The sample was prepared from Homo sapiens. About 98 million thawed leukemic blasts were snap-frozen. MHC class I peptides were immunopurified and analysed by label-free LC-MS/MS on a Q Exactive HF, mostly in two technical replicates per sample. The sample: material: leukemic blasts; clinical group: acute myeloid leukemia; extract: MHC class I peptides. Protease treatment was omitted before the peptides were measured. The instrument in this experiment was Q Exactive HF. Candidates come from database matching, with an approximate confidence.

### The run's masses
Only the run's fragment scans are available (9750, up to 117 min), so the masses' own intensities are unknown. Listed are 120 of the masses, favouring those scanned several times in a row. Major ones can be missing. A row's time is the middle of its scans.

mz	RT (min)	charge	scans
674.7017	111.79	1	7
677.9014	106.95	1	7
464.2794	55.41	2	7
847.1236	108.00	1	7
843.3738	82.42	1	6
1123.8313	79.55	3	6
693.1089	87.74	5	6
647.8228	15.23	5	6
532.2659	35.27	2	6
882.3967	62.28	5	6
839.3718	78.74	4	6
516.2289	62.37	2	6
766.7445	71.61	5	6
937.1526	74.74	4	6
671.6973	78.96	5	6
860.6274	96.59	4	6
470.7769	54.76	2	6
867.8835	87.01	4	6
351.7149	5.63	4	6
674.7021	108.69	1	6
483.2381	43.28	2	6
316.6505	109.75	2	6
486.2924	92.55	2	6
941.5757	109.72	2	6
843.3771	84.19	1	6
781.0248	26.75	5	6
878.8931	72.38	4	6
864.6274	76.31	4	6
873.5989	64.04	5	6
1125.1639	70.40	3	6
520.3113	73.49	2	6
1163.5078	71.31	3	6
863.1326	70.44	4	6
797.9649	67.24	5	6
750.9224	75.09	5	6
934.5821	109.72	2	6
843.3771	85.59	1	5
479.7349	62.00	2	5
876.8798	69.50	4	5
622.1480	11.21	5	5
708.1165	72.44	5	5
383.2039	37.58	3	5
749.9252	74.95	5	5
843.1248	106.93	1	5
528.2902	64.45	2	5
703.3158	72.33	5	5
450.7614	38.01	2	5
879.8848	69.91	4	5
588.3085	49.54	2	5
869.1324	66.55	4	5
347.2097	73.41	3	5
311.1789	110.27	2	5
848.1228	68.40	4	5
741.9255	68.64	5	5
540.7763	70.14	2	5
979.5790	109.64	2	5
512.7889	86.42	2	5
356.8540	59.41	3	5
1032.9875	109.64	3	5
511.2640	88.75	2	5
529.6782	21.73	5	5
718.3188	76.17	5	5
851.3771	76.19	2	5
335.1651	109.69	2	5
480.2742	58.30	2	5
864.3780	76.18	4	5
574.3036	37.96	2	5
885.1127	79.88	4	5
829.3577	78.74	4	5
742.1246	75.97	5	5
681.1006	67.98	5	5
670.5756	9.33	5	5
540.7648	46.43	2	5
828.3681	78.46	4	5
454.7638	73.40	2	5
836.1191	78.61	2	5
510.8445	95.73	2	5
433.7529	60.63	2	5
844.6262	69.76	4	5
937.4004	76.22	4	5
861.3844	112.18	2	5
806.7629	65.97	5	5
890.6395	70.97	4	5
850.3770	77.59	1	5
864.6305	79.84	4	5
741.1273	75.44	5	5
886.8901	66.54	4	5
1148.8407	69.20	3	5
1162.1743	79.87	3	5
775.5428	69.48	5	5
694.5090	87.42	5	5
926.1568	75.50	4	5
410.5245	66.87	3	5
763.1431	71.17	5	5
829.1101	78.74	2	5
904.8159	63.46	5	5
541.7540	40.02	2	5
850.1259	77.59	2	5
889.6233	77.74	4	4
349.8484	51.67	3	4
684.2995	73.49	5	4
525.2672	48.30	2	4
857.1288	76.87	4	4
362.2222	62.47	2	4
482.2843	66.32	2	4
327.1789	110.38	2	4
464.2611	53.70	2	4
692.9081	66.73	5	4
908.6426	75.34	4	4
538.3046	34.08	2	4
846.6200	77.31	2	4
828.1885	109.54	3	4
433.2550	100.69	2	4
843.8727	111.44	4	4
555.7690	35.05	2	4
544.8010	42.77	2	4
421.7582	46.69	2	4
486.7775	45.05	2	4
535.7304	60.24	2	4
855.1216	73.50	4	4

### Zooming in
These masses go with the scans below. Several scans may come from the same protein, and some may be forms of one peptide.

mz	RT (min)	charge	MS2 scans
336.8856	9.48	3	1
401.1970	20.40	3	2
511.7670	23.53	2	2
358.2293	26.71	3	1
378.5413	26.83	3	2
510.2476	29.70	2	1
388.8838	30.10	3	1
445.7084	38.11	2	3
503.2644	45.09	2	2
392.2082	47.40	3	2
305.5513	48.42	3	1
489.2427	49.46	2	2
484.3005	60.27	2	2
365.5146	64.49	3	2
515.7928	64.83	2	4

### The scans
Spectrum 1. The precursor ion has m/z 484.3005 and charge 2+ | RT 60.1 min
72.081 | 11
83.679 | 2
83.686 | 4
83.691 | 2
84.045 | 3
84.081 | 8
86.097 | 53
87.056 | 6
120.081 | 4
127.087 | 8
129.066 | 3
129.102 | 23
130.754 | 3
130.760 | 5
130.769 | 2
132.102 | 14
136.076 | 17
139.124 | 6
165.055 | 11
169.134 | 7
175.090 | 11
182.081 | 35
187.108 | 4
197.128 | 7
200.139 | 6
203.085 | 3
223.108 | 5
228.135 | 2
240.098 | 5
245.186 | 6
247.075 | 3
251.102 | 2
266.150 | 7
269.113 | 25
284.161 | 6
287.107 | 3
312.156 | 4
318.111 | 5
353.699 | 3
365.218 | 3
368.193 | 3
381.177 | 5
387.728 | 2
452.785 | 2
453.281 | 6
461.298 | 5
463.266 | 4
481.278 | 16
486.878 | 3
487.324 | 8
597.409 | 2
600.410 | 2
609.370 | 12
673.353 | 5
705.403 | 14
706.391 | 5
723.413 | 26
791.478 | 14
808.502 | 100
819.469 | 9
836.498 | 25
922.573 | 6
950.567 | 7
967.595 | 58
Interpretation: (pyro)-QQKIKNIL, 0.99
Source protein: Protein-arginine deiminase type-4 (PADI4, Q9UM07)
Peak identities: 84.045 a1 | 84.081 imm K-NH3 | 86.097 imm L/I | 87.056 imm N | 132.102 y1 | 240.098 b2 | 245.186 y2 | 353.699 b6-NH3++ | 368.193 b3 | 453.281 a4 | 463.266 b4-H2O | 481.278 b4 | 487.324 y4 | 600.410 y5 | 609.370 b5 | 705.403 b6-H2O | 706.391 b6-NH3 | 723.413 b6 | 808.502 a7 | 819.469 b7-NH3 | 836.498 b7 | 967.595 prec

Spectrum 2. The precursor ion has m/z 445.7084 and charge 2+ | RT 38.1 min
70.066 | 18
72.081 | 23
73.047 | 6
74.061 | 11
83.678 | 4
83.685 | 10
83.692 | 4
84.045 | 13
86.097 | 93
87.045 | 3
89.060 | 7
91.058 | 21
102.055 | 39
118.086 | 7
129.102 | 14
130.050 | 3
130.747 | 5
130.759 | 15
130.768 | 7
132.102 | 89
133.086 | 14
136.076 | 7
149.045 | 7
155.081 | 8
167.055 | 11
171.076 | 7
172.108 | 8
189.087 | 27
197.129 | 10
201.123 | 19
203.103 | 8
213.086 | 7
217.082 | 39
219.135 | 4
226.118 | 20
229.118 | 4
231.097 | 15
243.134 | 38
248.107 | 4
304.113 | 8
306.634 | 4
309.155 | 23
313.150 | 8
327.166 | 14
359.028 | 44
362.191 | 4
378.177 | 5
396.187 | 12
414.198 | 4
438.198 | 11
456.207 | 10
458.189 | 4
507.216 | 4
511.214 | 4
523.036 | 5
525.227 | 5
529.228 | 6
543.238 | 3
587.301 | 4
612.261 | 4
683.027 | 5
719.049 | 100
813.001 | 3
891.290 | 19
Interpretation: SESPGATEL, 0.99
Source protein: Mis18-binding protein 1 (MIS18BP1, Q6P0N0)
Peak identities: 70.066 imm P | 74.061 imm T | 84.045 imm E-H2O | 86.097 imm L/I | 102.055 imm E | 132.102 y1 | 189.087 a2 | 217.082 b2 | 226.118 internal PGA | 243.134 y2-H2O | 304.113 b3 | 313.150 internal SPGA | 327.166 internal PGAT | 362.191 y3 | 456.207 internal PGATE | 458.189 b5 | 511.214 b6-H2O | 529.228 b6 | 587.301 y6 | 612.261 b7-H2O

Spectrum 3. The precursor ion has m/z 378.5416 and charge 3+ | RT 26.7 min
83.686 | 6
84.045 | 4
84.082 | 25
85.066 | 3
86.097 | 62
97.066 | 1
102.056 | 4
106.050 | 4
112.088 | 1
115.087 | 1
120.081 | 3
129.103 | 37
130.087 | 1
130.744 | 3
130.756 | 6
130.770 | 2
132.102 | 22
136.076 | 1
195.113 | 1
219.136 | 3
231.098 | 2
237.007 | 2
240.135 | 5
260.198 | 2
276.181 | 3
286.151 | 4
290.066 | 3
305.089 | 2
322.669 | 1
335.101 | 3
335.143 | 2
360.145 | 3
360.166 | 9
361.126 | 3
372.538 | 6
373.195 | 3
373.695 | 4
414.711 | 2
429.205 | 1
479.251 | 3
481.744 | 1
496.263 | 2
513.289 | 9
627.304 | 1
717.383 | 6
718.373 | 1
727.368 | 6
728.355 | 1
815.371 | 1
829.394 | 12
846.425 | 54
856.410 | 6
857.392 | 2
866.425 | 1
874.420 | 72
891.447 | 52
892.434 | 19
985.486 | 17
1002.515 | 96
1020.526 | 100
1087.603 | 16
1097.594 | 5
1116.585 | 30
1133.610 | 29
Interpretation: REARMTEKL, 0.99
Source protein: SWI/SNF-related matrix-associated actin-dependent regulator of chromatin subfamily A member 2 (SMARCA2, P51531)
Peak identities: 84.045 imm E-H2O | 84.082 imm K-NH3 | 86.097 imm L/I | 102.056 imm E | 112.088 imm R-NH3 | 132.102 y1 | 260.198 y2 | 286.151 b2 | 322.669 b5++ | 372.538 prec-H2O+++ | 373.195 b6++ | 429.205 b7-NH3++ | 496.263 b4-NH3 | 513.289 b4 | 627.304 b5-NH3 | 727.368 b6-H2O | 728.355 b6-NH3 | 846.425 a7 | 856.410 b7-H2O | 857.392 b7-NH3 | 874.420 b7 | 985.486 b8-NH3 | 1002.515 b8 | 1133.610 prec

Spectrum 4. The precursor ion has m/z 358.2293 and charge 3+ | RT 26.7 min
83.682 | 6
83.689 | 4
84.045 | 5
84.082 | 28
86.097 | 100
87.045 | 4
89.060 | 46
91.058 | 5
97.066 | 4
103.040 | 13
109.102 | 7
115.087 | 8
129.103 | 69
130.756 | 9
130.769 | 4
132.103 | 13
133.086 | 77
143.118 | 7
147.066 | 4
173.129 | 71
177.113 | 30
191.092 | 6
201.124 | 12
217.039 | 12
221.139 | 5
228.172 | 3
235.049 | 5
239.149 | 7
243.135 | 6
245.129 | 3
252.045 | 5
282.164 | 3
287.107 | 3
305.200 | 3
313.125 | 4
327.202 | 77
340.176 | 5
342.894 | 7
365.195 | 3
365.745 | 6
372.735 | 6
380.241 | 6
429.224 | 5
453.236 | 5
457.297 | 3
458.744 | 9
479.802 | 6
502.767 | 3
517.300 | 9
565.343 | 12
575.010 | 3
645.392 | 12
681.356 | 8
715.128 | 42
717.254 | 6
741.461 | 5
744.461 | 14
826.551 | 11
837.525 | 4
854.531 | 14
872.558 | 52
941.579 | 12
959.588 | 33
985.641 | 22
Interpretation: SLKVKKQEL, 0.99
Source protein: Rap1 GTPase-activating protein 2 (RAP1GAP2, Q684P5)
Peak identities: 84.045 imm E-H2O | 84.082 imm K-NH3 | 86.097 imm L/I | 132.103 y1 | 173.129 a2 | 201.124 b2 | 243.135 y2-H2O | 372.735 y6++ | 517.300 y4 | 645.392 y5 | 744.461 y6 | 872.558 y7 | 941.579 b8 | 985.641 y8

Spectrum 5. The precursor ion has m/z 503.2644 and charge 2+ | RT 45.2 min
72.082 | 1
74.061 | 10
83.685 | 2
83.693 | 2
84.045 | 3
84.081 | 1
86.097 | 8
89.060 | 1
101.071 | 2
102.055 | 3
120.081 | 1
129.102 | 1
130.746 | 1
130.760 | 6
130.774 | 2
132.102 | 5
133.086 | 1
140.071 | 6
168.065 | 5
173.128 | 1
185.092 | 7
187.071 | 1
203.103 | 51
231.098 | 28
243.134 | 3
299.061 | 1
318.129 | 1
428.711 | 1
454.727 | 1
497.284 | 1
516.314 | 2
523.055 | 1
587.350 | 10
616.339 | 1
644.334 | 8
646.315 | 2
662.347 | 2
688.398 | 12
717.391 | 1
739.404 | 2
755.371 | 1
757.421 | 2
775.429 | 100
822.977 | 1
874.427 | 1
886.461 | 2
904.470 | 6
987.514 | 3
Interpretation: TESTARVEL, 0.99
Source protein: Transcription elongation factor SPT5 (SUPT5H, O00267)
Peak identities: 72.082 imm V | 74.061 a1 | 84.045 imm E-H2O | 86.097 imm L/I | 102.055 imm E | 132.102 y1 | 203.103 a2 | 231.098 b2 | 243.134 y2-H2O | 318.129 b3 | 428.711 b8-H2O++ | 516.314 y4 | 587.350 y5 | 646.315 b6 | 688.398 y6 | 757.421 y7-H2O | 775.429 y7 | 874.427 b8 | 886.461 y8-H2O | 904.470 y8

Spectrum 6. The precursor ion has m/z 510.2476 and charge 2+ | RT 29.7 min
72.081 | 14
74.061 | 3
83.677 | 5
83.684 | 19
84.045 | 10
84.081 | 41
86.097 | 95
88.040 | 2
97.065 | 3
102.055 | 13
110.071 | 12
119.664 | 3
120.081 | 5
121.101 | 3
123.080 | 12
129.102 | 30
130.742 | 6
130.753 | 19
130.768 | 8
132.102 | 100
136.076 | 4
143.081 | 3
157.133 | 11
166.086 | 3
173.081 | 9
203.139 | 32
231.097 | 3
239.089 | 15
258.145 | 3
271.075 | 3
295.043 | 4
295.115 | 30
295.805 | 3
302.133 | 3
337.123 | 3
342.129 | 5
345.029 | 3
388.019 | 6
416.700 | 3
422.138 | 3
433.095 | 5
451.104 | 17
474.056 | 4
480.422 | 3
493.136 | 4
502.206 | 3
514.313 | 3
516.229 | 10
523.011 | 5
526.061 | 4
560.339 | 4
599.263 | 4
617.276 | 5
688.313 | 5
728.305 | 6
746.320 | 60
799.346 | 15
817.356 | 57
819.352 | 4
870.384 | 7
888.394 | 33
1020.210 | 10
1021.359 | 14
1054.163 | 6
Interpretation: KEEETEAAI, 0.99
Source protein: Transcription intermediary factor 1-beta (TRIM28, Q13263)
Peak identities: 74.061 imm T | 84.045 imm E-H2O | 84.081 imm K-NH3 | 86.097 imm L/I | 102.055 imm E | 132.102 y1 | 143.081 internal AA | 203.139 y2 | 231.097 internal ET | 258.145 b2 | 302.133 internal TEA | 516.229 b4 | 599.263 b5-H2O | 617.276 b5 | 728.305 b6-H2O | 746.320 b6 | 799.346 b7-H2O | 817.356 b7 | 870.384 b8-H2O | 888.394 b8

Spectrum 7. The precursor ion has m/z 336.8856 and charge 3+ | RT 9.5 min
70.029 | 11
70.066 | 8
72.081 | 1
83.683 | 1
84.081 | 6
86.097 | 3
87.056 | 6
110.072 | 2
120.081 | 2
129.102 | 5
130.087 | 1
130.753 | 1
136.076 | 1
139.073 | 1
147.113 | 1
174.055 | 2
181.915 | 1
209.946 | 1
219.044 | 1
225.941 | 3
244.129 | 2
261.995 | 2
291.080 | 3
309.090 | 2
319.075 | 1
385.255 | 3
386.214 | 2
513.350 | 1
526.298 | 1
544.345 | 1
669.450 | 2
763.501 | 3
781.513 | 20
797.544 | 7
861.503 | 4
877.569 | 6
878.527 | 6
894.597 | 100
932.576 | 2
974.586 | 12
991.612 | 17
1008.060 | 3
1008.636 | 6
Interpretation: NPKRKPRL, 0.99
Source protein: SWI/SNF-related matrix-associated actin-dependent regulator of chromatin subfamily A member 2 (SMARCA2, P51531) (or a close relative)
Peak identities: 70.066 imm P | 84.081 imm K-NH3 | 86.097 imm L/I | 87.056 a1 | 385.255 y3 | 513.350 y4 | 669.450 y5 | 763.501 internal PKRKPR | 797.544 y6 | 877.569 y7-NH3 | 894.597 y7 | 1008.636 prec

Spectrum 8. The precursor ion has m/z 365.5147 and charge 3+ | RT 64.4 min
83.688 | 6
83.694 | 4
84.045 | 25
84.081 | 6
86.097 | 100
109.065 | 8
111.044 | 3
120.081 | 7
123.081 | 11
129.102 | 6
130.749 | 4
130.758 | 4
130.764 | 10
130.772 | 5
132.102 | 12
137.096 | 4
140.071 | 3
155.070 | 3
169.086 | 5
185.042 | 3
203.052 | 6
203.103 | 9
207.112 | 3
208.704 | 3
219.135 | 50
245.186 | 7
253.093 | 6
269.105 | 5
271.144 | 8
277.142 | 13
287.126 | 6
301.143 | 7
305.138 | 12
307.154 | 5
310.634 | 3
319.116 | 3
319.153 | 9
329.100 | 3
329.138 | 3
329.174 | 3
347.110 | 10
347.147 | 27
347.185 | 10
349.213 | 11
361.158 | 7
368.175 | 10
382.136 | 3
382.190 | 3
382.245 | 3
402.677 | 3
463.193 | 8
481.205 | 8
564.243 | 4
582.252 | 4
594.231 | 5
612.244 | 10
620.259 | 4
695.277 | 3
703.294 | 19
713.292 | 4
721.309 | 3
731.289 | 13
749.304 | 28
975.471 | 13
Interpretation: TEDHVMHLL, 0.99
Source protein: HLA class II histocompatibility antigen gamma chain (CD74, P04233)
Peak identities: 84.045 imm E-H2O | 86.097 imm L/I | 132.102 y1 | 203.103 a2 | 245.186 y2 | 368.175 internal HVM | 382.136 internal EDH | 382.190 internal MHL | 382.245 y3 | 481.205 internal EDHV | 564.243 b5-H2O | 582.252 b5 | 695.277 b6-H2O | 713.292 b6 | 975.471 y8-H2O

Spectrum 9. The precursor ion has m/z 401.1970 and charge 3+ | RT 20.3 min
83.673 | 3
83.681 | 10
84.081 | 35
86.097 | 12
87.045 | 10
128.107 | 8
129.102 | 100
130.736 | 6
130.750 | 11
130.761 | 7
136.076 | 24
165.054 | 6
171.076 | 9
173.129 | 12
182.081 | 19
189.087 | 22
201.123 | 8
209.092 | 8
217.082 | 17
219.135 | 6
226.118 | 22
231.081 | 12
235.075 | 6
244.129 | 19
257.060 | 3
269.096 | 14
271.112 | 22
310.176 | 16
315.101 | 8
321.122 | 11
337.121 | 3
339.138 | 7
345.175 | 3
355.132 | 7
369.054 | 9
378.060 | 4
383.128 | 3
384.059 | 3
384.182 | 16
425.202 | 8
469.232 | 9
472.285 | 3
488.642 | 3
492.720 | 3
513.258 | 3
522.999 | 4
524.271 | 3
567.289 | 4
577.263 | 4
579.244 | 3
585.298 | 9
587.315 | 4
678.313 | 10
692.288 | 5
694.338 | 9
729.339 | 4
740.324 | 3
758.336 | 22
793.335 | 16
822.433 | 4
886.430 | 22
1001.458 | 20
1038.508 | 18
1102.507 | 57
Interpretation: VTDKSM(ox)VDKY, 0.99
Source protein: Proteasome adapter and scaffold protein ECM29 (ECPAS, Q5VYK3)
Peak identities: 84.081 imm K-NH3 | 136.076 imm Y | 173.129 a2 | 182.081 y1 | 201.123 b2 | 310.176 y2 | 345.175 internal TDK | 425.202 y3 | 492.720 y8-NH3++ | 524.271 y4 | 678.313 b6 | 694.338 y6-CH4SO | 740.324 y6-H2O | 758.336 y6 | 822.433 y7-CH4SO | 886.430 y7 | 1001.458 y8 | 1038.508 y9-CH4SO | 1102.507 y9

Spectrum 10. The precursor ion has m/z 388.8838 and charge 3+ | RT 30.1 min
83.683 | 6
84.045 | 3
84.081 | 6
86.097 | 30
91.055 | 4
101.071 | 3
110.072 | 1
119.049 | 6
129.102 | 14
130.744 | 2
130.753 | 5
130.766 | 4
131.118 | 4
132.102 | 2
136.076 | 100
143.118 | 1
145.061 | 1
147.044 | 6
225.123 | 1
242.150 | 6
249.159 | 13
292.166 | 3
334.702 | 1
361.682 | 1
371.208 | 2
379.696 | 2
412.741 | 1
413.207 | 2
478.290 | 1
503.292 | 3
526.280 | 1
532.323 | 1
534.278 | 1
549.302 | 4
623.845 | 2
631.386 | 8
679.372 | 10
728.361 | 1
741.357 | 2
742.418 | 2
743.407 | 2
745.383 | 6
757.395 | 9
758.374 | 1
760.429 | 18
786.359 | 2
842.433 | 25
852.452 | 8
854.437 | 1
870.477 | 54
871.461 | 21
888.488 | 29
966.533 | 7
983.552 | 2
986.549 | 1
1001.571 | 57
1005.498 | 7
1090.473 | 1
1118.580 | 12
Interpretation: YLQEKRNTL, 0.99
Source protein: HEAT repeat-containing protein 5B (HEATR5B, Q9P2D3)
Peak identities: 84.045 imm E-H2O | 84.081 imm K-NH3 | 86.097 imm L/I | 101.071 imm Q | 132.102 y1 | 136.076 imm Y | 242.150 internal LQ | 249.159 a2 | 503.292 y4 | 631.386 y5 | 742.418 y6-H2O | 743.407 y6-NH3 | 760.429 y6 | 870.477 y7-H2O | 871.461 y7-NH3 | 888.488 y7 | 983.552 y8-H2O | 1001.571 y8

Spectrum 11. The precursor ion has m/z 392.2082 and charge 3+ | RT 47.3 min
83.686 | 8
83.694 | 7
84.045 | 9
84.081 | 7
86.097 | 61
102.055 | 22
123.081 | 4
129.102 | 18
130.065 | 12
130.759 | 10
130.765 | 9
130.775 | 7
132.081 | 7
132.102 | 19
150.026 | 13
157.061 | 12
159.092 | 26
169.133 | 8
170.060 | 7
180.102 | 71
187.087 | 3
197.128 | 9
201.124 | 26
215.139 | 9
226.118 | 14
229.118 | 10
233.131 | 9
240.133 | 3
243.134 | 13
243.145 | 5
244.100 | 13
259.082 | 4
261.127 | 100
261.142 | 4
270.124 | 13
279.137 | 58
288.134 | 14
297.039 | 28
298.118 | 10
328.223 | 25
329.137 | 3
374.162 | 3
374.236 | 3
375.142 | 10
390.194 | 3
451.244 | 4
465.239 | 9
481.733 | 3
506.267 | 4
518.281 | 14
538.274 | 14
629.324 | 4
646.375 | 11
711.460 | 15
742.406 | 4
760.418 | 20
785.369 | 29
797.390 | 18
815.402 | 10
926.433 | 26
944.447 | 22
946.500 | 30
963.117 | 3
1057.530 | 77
Interpretation: VEWNKKEEL, 0.99
Source protein: eIF5-mimic protein 1 (BZW2, Q9Y6E2) (or a close relative)
Peak identities: 84.045 imm E-H2O | 84.081 imm K-NH3 | 86.097 imm L/I | 102.055 imm E | 132.102 y1 | 159.092 imm W | 201.124 a2 | 229.118 b2 | 243.134 y2-H2O | 261.142 y2 | 465.239 y7-NH3++ | 518.281 y4 | 538.274 y8++ | 646.375 y5 | 742.406 y6-H2O | 760.418 y6 | 946.500 y7 | 1057.530 y8-H2O

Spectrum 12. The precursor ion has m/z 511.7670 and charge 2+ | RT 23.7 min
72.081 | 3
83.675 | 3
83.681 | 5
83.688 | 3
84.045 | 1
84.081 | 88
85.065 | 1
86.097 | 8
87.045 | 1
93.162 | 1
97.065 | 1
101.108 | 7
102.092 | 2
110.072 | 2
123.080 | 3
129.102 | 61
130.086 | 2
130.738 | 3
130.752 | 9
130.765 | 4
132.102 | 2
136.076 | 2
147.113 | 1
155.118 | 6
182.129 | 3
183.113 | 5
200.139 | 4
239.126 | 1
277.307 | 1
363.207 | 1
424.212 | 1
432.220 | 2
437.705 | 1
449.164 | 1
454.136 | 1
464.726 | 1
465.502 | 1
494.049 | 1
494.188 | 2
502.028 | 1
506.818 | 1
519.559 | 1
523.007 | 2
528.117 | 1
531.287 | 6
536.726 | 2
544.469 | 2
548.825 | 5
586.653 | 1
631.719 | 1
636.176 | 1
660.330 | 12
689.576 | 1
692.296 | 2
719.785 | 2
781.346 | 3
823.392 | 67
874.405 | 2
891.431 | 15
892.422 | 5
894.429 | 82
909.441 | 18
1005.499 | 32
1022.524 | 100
Interpretation: KAYERNEL, 0.99
Source protein: Protein Red (IK, Q13123)
Peak identities: 84.045 imm E-H2O | 84.081 imm K-NH3 | 86.097 imm L/I | 101.108 a1 | 132.102 y1 | 136.076 imm Y | 182.129 b2-H2O | 183.113 b2-NH3 | 200.139 b2 | 363.207 b3 | 437.705 b7-NH3++ | 531.287 y4 | 660.330 y5 | 823.392 y6 | 874.405 b7-NH3 | 891.431 b7 | 894.429 y7 | 1022.524 prec

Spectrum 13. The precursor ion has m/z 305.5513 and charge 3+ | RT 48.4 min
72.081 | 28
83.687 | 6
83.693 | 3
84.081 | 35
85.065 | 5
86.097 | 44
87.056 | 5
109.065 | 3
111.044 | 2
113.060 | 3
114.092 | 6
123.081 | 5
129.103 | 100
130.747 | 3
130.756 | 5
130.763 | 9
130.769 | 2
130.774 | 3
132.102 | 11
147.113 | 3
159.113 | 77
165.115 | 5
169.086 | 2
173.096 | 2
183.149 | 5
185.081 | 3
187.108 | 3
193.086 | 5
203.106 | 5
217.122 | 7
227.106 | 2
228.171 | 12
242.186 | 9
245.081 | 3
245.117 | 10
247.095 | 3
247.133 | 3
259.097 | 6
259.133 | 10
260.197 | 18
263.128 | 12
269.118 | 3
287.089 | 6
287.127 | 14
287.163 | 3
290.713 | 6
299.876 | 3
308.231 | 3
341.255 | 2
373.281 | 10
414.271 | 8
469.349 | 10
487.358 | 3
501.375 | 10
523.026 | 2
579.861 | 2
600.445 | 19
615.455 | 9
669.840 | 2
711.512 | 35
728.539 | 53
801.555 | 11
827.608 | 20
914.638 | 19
Interpretation: SVKVKIKL, 0.99
Source protein: SWI/SNF-related matrix-associated actin-dependent regulator of chromatin subfamily A member 2 (SMARCA2, P51531) (or a close relative)
Peak identities: 72.081 imm V | 84.081 imm K-NH3 | 86.097 imm L/I | 114.092 y1-H2O | 132.102 y1 | 159.113 a2 | 187.108 b2 | 228.171 internal VK | 242.186 y2-H2O | 260.197 y2 | 299.876 prec-NH3+++ | 341.255 internal VKI | 373.281 y3 | 414.271 b4 | 469.349 internal KVKI | 501.375 y4 | 600.445 y5 | 711.512 y6-NH3 | 728.539 y6 | 827.608 y7 | 914.638 prec

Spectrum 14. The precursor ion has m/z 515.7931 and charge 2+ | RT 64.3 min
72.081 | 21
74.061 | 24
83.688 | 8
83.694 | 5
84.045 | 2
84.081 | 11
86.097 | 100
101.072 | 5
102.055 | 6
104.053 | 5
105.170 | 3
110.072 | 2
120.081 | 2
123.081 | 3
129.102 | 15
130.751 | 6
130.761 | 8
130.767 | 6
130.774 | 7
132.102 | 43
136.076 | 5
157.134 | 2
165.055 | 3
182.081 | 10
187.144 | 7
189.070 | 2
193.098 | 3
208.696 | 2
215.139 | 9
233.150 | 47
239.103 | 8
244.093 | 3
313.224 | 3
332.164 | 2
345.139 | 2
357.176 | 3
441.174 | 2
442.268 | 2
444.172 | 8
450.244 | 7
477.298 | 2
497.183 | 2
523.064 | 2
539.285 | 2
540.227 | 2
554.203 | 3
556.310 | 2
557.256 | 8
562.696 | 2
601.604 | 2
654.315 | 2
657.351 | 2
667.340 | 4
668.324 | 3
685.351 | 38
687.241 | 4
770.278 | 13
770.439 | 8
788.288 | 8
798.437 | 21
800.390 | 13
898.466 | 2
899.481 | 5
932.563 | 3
Interpretation: KLAENEITL, 0.99
Source protein: Peptide chain release factor 1-like, mitochondrial (MTRF1L, Q9UGC7)
Peak identities: 74.061 imm T | 84.045 imm E-H2O | 84.081 imm K-NH3 | 86.097 imm L/I | 102.055 imm E | 132.102 y1 | 215.139 y2-H2O | 233.150 y2 | 244.093 internal EN | 313.224 b3 | 357.176 internal NEI | 442.268 b4 | 444.172 internal AENE | 450.244 b8++ | 539.285 b5-NH3 | 556.310 b5 | 667.340 b6-H2O | 668.324 b6-NH3 | 685.351 b6 | 770.439 a7 | 798.437 b7 | 899.481 b8

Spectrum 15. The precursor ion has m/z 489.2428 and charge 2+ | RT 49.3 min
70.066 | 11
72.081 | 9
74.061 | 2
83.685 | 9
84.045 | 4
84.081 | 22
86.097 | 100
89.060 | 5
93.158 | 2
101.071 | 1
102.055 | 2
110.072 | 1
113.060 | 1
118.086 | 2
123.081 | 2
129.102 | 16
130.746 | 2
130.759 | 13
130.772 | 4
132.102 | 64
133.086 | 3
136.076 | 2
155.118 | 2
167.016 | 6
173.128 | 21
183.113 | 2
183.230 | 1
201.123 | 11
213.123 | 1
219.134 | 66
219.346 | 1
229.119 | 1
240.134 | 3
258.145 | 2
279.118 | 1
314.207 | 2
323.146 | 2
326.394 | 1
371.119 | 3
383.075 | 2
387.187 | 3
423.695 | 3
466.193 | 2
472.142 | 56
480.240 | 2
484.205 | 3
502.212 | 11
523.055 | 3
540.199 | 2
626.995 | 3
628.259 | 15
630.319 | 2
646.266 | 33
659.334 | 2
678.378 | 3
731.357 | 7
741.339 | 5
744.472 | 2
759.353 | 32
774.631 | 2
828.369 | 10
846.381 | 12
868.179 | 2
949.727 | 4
Interpretation: KEEDGSLSL, 0.99
Source protein: Transcription intermediary factor 1-beta (TRIM28, Q13263)
Peak identities: 84.045 imm E-H2O | 84.081 imm K-NH3 | 86.097 imm L/I | 102.055 imm E | 132.102 y1 | 201.123 y2-H2O | 219.134 y2 | 240.134 b2-H2O | 258.145 b2 | 314.207 y3-H2O | 387.187 b3 | 423.695 b8++ | 480.240 prec-H2O++ | 484.205 b4-H2O | 502.212 b4 | 628.259 b6-H2O | 646.266 b6 | 731.357 a7 | 741.339 b7-H2O | 759.353 b7 | 828.369 b8-H2O | 846.381 b8

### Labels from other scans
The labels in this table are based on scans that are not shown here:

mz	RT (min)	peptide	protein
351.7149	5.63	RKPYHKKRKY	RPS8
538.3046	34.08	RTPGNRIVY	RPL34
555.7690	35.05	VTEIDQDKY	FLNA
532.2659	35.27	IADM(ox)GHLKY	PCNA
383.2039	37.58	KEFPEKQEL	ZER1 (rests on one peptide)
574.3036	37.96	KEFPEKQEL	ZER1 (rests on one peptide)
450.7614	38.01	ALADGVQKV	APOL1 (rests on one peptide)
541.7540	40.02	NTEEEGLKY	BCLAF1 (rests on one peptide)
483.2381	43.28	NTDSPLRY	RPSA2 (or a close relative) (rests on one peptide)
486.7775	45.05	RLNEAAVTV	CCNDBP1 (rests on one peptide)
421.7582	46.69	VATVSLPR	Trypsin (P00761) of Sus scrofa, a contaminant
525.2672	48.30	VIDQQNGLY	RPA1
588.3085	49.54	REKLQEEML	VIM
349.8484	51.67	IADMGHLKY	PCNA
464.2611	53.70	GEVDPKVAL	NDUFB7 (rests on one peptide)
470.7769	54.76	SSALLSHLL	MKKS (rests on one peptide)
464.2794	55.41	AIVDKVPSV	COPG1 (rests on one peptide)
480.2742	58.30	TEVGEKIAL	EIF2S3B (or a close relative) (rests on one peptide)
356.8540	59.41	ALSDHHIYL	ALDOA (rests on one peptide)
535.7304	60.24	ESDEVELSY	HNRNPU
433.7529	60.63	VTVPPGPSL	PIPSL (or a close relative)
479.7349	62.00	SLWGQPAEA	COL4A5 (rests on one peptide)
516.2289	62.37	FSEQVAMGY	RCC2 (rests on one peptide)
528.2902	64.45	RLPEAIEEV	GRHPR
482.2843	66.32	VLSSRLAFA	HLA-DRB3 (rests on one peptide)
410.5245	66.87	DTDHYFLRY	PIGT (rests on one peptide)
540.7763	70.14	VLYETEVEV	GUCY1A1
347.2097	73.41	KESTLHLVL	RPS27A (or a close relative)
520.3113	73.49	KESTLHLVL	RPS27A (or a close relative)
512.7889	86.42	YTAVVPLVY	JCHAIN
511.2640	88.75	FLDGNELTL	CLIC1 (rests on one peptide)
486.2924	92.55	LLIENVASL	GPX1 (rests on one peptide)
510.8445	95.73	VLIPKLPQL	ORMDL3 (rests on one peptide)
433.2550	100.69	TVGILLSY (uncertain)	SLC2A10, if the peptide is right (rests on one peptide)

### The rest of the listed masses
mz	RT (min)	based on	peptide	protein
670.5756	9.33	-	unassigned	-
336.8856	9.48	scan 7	NPKRKPRL	SMARCA2 (or a close relative)
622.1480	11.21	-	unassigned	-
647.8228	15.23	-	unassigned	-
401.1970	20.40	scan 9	VTDKSM(ox)VDKY	ECPAS
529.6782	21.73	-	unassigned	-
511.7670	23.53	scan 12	KAYERNEL	IK
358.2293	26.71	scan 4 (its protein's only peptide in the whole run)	SLKVKKQEL	RAP1GAP2 (rests on one peptide)
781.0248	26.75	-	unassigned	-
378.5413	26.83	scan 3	REARMTEKL	SMARCA2
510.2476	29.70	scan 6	KEEETEAAI	TRIM28
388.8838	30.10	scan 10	YLQEKRNTL	HEATR5B
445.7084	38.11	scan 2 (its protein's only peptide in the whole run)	SESPGATEL	MIS18BP1 (rests on one peptide)
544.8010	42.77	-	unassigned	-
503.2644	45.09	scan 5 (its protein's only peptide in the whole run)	TESTARVEL	SUPT5H (rests on one peptide)
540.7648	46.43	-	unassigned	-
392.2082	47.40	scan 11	VEWNKKEEL	BZW2 (or a close relative)
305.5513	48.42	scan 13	SVKVKIKL	SMARCA2 (or a close relative)
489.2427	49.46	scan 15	KEEDGSLSL	TRIM28
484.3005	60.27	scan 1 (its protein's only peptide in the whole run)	(pyro)-QQKIKNIL	PADI4 (rests on one peptide)
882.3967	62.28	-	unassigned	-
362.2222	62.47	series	likely an ethoxylated polymer, in a series with steps of C2H4O	-
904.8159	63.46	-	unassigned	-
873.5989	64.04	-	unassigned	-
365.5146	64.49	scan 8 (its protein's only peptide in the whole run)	TEDHVMHLL	CD74 (rests on one peptide)
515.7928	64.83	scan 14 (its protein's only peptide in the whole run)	KLAENEITL	MTRF1L (rests on one peptide)
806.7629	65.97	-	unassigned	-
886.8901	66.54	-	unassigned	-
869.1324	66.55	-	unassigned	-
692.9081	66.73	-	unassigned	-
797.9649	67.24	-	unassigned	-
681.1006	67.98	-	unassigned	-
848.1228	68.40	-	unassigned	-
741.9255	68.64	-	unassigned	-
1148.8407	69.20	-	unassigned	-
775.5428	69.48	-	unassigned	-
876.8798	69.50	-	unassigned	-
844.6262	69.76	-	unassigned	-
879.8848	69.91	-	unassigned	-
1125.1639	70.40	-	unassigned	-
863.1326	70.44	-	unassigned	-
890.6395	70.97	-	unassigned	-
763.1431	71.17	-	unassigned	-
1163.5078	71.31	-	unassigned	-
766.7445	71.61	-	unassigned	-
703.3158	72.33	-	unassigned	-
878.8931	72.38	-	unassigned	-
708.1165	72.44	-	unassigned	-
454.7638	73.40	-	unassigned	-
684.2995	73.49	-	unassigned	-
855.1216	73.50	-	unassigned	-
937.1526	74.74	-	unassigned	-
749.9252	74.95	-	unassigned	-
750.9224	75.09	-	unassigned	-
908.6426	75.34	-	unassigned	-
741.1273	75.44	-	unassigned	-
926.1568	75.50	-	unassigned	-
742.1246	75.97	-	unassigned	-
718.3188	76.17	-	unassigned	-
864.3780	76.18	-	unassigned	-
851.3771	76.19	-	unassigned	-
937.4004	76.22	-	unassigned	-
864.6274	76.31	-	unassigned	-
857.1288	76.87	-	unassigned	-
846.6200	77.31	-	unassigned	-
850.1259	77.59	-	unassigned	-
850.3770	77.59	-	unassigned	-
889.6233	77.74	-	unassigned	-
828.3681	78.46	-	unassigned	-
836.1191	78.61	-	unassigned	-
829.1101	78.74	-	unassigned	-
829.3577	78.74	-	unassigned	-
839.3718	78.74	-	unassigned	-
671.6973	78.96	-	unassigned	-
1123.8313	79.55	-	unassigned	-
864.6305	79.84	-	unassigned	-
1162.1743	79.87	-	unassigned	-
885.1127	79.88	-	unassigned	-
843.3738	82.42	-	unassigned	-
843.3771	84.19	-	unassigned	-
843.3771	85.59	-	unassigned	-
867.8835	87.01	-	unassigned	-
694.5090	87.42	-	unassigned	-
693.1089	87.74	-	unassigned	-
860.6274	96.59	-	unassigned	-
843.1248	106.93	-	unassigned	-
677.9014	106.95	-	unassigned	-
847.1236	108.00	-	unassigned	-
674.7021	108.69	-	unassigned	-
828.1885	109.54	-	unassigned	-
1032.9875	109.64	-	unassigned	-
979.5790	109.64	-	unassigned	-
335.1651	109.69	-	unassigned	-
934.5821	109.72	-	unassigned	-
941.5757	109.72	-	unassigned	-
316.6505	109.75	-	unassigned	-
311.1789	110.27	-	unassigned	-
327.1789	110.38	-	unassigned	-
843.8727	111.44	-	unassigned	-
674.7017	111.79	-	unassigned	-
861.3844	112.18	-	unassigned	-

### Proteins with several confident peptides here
- Scans 3, 7 and 13: 3 peptides of SWI/SNF-related matrix-associated actin-dependent regulator of chromatin subfamily A member 2 (SMARCA2, P51531). These scans cover residues 424-432, 1267-1274 and 1534-1541 of its 1590 residues. 2 of the peptides could also come from a close relative.
- Scans 6 and 15: 2 peptides of Transcription intermediary factor 1-beta (TRIM28, Q13263). These scans cover residues 554-562 and 676-684 of its 835 residues.